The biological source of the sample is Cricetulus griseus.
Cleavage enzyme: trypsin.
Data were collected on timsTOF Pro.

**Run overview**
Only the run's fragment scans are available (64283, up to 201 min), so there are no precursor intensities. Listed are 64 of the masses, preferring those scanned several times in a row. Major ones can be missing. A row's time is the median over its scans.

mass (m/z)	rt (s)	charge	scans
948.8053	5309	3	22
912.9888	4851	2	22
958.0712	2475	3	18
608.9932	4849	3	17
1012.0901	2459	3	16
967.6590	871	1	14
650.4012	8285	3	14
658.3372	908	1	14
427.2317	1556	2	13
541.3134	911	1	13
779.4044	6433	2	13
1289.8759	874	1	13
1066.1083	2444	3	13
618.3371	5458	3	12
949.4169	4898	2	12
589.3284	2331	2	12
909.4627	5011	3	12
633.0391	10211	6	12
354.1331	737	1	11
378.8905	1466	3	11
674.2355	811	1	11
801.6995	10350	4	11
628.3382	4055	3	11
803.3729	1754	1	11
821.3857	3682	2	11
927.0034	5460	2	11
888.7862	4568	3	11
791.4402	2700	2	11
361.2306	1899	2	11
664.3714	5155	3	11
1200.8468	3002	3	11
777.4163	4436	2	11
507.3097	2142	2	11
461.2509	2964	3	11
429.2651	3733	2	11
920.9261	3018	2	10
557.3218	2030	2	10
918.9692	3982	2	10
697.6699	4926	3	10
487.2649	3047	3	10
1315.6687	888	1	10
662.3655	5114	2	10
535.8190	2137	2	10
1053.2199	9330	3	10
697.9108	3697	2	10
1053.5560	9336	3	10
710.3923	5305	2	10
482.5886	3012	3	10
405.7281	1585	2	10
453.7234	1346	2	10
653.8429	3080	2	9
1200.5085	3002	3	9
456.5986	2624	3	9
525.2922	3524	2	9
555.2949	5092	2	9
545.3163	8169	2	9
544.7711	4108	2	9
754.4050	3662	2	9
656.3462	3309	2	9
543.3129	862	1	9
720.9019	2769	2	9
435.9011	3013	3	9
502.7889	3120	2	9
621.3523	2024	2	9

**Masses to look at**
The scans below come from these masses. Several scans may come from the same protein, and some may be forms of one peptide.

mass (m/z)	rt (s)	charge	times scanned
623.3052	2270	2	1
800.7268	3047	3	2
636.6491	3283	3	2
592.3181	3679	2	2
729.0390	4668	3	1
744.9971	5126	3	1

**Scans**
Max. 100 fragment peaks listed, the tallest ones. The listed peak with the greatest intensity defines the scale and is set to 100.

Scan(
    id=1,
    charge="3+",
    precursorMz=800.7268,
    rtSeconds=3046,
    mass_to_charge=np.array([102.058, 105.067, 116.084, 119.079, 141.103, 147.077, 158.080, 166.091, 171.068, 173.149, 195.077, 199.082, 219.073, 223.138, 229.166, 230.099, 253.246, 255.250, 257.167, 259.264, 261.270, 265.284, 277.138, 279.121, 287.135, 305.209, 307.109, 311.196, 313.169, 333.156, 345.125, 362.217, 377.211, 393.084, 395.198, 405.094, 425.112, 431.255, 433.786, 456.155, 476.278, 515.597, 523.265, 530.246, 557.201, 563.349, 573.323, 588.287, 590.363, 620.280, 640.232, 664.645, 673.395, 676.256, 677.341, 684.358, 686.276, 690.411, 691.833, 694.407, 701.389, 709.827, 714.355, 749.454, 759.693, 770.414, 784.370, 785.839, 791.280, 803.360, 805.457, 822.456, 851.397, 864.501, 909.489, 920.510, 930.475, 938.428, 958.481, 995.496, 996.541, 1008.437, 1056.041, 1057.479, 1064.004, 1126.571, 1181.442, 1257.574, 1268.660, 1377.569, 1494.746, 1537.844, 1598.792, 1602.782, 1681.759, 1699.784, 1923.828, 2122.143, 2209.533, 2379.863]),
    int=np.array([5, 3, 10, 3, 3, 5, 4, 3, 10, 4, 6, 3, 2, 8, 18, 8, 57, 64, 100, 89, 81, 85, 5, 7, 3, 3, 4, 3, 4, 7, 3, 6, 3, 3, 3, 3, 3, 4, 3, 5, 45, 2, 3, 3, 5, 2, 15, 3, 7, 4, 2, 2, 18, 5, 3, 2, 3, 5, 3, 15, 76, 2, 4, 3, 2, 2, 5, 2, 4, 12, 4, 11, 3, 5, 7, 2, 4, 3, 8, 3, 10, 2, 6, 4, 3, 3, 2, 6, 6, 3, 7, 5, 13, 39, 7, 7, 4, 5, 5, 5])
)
Proposed sequence: [TMTpro]-GNPQPC[Carbamidomethyl]SETESSQK[TMTpro]EN
Confidence in the match: 0.99
From: Inactive tyrosine-protein kinase PEAK1 (A0A8C2QQ06)
Peak labels:
y3	694.407
y4	822.456
y5	909.489
y6	996.541
y12	1699.784
b2	476.278
b3	573.323
b4	701.389
b6	958.481
y12-H2O	1681.759
b4-NH3	684.358
b9-H2O	1257.574
a4	673.395
a6	930.475

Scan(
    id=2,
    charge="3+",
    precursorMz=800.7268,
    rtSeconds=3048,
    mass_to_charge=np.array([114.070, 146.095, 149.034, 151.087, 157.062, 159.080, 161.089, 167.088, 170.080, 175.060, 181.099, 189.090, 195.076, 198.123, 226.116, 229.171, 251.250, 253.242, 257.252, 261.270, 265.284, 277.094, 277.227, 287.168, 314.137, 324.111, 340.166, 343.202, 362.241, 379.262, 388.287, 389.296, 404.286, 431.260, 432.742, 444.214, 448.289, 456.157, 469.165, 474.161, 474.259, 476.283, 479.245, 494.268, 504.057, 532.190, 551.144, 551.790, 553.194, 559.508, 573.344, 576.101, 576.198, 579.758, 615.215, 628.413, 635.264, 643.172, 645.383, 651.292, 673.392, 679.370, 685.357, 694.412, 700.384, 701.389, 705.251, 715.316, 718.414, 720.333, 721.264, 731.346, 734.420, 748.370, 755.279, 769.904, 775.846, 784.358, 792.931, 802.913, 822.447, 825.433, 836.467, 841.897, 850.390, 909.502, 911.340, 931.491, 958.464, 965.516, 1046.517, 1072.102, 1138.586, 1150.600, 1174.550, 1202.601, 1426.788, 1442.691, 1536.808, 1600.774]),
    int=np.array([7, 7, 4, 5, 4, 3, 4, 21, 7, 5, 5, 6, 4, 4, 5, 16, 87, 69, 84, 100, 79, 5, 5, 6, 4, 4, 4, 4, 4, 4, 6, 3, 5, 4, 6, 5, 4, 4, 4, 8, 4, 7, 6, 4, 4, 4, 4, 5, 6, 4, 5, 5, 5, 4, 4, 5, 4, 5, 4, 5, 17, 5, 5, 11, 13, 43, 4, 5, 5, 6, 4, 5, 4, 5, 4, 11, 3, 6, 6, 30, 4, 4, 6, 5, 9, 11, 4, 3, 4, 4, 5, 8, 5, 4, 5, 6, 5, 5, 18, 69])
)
Proposed sequence: [TMTpro]-GNPQPC[Carbamidomethyl]SETESSQK[TMTpro]EN
Confidence in the match: 0.30
From: Inactive tyrosine-protein kinase PEAK1 (A0A8C2QQ06), if the peptide is right
Peak labels:
y3	694.412
y5	909.502
y10	1442.691
y12++	850.390
b1	362.241
b2	476.283
b4	701.389
b6	958.464
b8	1174.550
a2	448.289
a4	673.392

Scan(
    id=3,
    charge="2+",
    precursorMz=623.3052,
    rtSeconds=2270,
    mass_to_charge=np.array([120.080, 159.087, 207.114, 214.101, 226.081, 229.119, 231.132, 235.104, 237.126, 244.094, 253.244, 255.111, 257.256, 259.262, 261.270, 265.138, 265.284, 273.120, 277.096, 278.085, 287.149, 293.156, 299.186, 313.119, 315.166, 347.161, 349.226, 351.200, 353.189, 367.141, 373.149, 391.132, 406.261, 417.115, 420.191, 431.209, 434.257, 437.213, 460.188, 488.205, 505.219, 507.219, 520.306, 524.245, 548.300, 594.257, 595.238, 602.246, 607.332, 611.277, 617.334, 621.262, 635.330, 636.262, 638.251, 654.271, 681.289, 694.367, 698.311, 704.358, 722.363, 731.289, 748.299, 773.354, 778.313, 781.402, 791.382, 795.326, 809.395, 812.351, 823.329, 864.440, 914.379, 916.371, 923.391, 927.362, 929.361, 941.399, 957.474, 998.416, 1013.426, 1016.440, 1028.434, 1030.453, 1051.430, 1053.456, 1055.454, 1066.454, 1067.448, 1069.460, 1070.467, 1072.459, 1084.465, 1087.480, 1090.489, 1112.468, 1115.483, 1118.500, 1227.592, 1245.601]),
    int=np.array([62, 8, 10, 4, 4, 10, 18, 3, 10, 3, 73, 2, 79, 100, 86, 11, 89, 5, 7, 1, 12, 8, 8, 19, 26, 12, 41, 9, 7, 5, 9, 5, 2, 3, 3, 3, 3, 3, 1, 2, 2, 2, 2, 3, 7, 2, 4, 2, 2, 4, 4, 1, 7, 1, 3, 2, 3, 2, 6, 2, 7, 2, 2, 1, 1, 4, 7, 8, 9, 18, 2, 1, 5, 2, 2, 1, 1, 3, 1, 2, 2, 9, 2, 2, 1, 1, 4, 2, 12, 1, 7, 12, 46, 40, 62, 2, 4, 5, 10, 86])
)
Proposed sequence: [TMTpro]-ENSSSFDR
Confidence in the match: 0.90
From: Mitochondrial carrier homolog 2 (Mtch2, A0A8C2N3N0)
Peak labels:
y3	437.213
y4	524.245
y5	611.277
y6	698.311
y7	812.351
b1	434.257
b2	548.300
b3	635.330
b4	722.363
b5	809.395
y2-NH3	273.120
y3-NH3	420.191
y4-NH3	507.219
y6-NH3	681.289
y7-NH3	795.326
b4-H2O	704.358
b5-H2O	791.382
a1	406.261
a2	520.306
a3	607.332
a4	694.367
a5	781.402
prec	1245.601
immonium F	120.080

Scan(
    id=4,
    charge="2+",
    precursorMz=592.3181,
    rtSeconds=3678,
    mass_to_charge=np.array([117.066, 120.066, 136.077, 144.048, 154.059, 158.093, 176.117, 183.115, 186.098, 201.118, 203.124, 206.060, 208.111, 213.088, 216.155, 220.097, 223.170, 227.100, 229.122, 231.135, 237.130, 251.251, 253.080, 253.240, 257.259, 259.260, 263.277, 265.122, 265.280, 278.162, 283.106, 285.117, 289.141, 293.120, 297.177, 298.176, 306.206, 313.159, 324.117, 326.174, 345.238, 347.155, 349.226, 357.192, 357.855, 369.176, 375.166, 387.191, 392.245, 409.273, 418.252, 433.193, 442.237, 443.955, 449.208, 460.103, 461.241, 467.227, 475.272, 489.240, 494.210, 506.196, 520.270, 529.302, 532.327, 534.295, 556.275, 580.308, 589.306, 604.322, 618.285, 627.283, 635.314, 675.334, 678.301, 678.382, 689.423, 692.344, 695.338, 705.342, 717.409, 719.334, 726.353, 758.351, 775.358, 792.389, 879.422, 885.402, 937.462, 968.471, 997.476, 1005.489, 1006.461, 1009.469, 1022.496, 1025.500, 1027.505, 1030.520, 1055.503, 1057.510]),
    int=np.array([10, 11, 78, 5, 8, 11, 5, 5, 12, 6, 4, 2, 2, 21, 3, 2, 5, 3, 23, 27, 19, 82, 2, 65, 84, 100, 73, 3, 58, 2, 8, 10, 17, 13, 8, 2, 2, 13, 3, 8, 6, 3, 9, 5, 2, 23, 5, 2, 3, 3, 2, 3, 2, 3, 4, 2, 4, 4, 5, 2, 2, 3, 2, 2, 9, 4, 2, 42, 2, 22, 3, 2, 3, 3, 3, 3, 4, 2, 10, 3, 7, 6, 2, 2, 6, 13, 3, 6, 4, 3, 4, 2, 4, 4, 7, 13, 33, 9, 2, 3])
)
Proposed sequence: [TMTpro]-SPDLYER
Confidence in the match: 0.90
From: Inactive tyrosine-protein kinase PEAK1 (A0A8C2QQ06)
Peak labels:
y3	467.227
y4	580.308
y5	695.338
y6	792.389
b1	392.245
b3	604.322
b4	717.409
y1-NH3	158.093
y3-H2O	449.208
y5-NH3	678.301
y6-NH3	775.358
immonium Y	136.077

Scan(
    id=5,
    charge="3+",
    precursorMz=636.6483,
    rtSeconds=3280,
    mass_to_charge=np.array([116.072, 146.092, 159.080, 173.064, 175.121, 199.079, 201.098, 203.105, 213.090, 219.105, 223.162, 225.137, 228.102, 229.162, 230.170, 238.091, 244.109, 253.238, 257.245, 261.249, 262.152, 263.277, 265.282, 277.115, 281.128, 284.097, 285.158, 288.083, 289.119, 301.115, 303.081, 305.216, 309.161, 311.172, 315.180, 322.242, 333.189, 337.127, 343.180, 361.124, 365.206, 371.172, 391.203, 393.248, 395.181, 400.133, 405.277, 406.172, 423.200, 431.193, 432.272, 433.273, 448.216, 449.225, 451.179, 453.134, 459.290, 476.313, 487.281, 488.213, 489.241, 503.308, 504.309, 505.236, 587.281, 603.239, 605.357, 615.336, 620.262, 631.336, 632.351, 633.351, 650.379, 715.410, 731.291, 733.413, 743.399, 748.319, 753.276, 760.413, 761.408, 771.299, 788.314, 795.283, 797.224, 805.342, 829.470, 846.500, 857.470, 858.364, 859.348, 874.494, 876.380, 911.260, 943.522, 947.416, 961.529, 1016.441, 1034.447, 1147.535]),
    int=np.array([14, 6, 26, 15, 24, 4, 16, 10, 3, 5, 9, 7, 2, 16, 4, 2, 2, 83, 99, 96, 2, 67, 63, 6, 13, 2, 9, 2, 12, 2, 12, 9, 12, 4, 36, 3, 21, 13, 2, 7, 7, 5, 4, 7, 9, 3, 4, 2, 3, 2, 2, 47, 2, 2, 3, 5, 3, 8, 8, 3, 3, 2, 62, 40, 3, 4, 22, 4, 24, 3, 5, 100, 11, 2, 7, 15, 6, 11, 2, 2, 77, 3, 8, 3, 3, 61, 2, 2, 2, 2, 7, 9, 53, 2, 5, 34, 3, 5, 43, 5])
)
Proposed sequence: [TMTpro]-QAEQLSAAGQDGDASR
Confidence in the match: 0.99
From: RNA-binding protein PNO1 (Pno1, A0A8C2QEG5)
Peak labels:
y1	175.121
y2	262.152
y3	333.189
y4	448.216
y5	505.236
y6	620.262
y7	748.319
y8	805.342
y9	876.380
y10	947.416
y11	1034.447
y12	1147.535
b1	433.273
b2	504.309
b3	633.351
b4	761.408
b5	874.494
b6	961.529
y3-H2O	315.180
y4-NH3	431.193
y5-NH3	488.213
y6-NH3	603.239
y7-NH3	731.291
y8-NH3	788.314
y9-H2O	858.364
y9-NH3	859.348
y11-H2O	1016.441
b2-NH3	487.281
b3-H2O	615.336
b4-H2O	743.399
b5-NH3	857.470
b6-H2O	943.522
a1	405.277
a2	476.313
a3	605.357
a4	733.413
a5	846.500
internal DGD	288.083
internal GQD	301.115
cleaved tag	305.216

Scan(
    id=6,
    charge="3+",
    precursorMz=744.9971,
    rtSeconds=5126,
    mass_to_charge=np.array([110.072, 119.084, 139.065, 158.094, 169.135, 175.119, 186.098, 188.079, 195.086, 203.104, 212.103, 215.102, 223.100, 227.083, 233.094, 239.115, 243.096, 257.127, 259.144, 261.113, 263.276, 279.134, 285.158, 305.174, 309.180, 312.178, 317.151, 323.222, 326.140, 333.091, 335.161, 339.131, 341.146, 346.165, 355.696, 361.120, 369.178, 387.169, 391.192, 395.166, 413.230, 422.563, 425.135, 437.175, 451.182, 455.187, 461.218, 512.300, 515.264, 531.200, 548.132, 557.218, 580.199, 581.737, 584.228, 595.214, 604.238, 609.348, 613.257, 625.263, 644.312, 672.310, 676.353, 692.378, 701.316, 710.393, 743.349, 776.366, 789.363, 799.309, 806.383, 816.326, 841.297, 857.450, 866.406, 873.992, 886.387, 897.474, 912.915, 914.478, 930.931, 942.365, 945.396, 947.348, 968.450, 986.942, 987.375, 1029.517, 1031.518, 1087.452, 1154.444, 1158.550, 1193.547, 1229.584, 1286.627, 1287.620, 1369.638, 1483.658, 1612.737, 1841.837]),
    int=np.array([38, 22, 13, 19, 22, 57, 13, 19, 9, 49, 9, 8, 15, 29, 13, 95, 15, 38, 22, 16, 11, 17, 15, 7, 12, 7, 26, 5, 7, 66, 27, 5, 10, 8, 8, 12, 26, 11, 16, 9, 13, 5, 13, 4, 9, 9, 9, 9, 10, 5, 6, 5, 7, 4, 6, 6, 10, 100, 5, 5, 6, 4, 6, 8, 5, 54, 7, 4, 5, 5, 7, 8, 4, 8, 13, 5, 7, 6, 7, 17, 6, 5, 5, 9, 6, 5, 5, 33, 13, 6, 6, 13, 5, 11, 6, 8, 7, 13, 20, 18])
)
Proposed sequence: [Acetyl]-AEMETQNTGAEDGFTPVTHR
Confidence in the match: 0.99
From: RNA-binding protein PNO1 (Pno1, A0A8C2QEG5)
Peak labels:
y1	175.119
y2	312.178
y3	413.230
y4	512.300
y5	609.348
y5++	305.174
y6	710.393
y6++	355.696
y7	857.450
y8	914.478
y9	1029.517
y9++	515.264
y10	1158.550
y11	1229.584
y12	1286.627
b2	243.096
b5	604.238
y1-NH3	158.094
y6-H2O	692.378
y8-NH3	897.474
y13-H2O	1369.638
y15-NH3	1612.737
y15-H2O++	806.383
y17-H2O	1841.837
y18-H2O++	986.942
b9-NH3	987.375
a2	215.102
immonium H	110.072
y12 isotope	1287.620

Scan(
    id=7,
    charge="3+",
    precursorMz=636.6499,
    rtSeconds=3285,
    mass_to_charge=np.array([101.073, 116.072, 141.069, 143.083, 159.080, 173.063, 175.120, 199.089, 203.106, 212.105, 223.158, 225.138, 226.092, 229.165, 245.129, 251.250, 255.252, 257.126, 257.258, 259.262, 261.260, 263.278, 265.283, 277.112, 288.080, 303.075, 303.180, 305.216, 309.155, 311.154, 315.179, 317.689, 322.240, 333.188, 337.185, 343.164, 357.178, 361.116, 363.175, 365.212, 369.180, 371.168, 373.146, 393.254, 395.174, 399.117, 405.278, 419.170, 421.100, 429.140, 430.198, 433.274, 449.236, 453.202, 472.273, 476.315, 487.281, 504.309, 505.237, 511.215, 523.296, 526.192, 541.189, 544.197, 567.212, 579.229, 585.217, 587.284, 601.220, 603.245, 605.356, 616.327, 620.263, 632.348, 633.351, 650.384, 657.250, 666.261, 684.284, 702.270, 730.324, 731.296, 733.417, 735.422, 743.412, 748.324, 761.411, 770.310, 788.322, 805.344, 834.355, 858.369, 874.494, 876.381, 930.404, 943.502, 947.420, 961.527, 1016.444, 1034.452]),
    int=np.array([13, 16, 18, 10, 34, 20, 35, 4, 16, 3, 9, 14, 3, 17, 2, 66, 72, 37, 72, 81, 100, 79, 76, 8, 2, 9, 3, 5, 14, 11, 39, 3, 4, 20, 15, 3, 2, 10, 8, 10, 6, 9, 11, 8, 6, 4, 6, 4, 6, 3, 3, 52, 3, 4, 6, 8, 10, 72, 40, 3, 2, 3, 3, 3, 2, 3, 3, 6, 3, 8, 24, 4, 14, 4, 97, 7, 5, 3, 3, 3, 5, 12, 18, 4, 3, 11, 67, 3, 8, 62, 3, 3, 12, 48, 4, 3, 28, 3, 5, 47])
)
Same precursor as scan 5 and at about the same time. Shared peaks include that scan's y3, y5, y6, y7, y8, y9, y10 and y11.
Proposed sequence: [TMTpro]-QAEQLSAAGQDGDASR
Confidence in the match: 0.99
From: RNA-binding protein PNO1 (Pno1, A0A8C2QEG5)
Peak labels:
y1	175.120
y3	333.188
y5	505.237
y6	620.263
y7	748.324
y8	805.344
y9	876.381
y10	947.420
y11	1034.452
b1	433.274
b2	504.309
b3	633.351
b4	761.411
b5	874.494
b6	961.527
y3-H2O	315.179
y6-NH3	603.245
y7-NH3	731.296
y8-NH3	788.322
y9-H2O	858.369
y11-H2O	1016.444
b2-NH3	487.281
b3-NH3	616.327
a1	405.278
a2	476.315
a3	605.356
a4	733.417
internal AA	143.083
internal AGQ	257.126
cleaved tag	305.216

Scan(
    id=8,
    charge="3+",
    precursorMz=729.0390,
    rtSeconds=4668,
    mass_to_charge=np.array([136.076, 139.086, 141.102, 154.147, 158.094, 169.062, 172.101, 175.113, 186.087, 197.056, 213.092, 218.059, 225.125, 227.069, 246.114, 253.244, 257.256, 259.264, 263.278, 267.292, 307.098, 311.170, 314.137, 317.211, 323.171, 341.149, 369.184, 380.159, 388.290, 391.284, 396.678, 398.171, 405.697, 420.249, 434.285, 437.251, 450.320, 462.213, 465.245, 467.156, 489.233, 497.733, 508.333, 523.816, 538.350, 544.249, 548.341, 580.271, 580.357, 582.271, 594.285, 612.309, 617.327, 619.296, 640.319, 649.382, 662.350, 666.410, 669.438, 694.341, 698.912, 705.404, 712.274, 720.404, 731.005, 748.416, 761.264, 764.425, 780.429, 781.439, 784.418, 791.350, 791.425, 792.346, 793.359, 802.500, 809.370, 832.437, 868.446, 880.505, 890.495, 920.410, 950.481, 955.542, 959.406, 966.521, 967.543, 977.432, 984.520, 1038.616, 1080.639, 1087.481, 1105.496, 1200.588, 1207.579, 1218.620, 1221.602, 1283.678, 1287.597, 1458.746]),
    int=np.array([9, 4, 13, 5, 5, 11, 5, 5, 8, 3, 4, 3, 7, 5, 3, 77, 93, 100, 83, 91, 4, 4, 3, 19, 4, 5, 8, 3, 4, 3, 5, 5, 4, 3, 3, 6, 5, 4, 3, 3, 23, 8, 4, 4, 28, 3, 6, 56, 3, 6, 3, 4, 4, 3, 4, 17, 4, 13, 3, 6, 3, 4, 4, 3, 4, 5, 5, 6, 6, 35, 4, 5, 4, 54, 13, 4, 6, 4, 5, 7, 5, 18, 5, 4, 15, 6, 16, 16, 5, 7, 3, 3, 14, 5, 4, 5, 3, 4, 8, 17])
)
Proposed sequence: [TMTpro]-C[Carbamidomethyl]DPDQGQLSVDQSK[TMTpro]
Confidence in the match: 0.99
From: Inactive tyrosine-protein kinase PEAK1 (A0A8C2QQ06)
Peak labels:
y2	538.350
y3	666.410
y4	781.439
y5	880.505
y6	967.543
b1	465.245
b2	580.271
b4	792.346
b5	920.410
b6	977.432
b7	1105.496
y3-NH3	649.382
b7-H2O	1087.481
b9-H2O	1287.597
a1	437.251

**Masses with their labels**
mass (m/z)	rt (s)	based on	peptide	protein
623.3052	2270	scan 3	[TMTpro]-ENSSSFDR	Mtch2
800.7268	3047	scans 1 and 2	[TMTpro]-GNPQPC[Carbamidomethyl]SETESSQK[TMTpro]EN	Inactive tyrosine-protein kinase PEAK1 (A0A8C2QQ06)
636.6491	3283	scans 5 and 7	[TMTpro]-QAEQLSAAGQDGDASR	Pno1
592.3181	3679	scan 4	[TMTpro]-SPDLYER	Inactive tyrosine-protein kinase PEAK1 (A0A8C2QQ06)
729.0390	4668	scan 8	[TMTpro]-C[Carbamidomethyl]DPDQGQLSVDQSK[TMTpro]	Inactive tyrosine-protein kinase PEAK1 (A0A8C2QQ06)
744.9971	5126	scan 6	[Acetyl]-AEMETQNTGAEDGFTPVTHR	Pno1

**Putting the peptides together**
- Scans 1, 4 and 8: 3 peptides of Inactive tyrosine-protein kinase PEAK1 (A0A8C2QQ06). These scans cover residues 991-1004, 1421-1436 and 1474-1480 of its 1735 residues. Scan 2 may belong here too.
- Scans 5, 6 and 7: 2 peptides of RNA-binding protein PNO1 (Pno1, A0A8C2QEG5). These scans cover residues 2-21 and 30-45 of its 251 residues.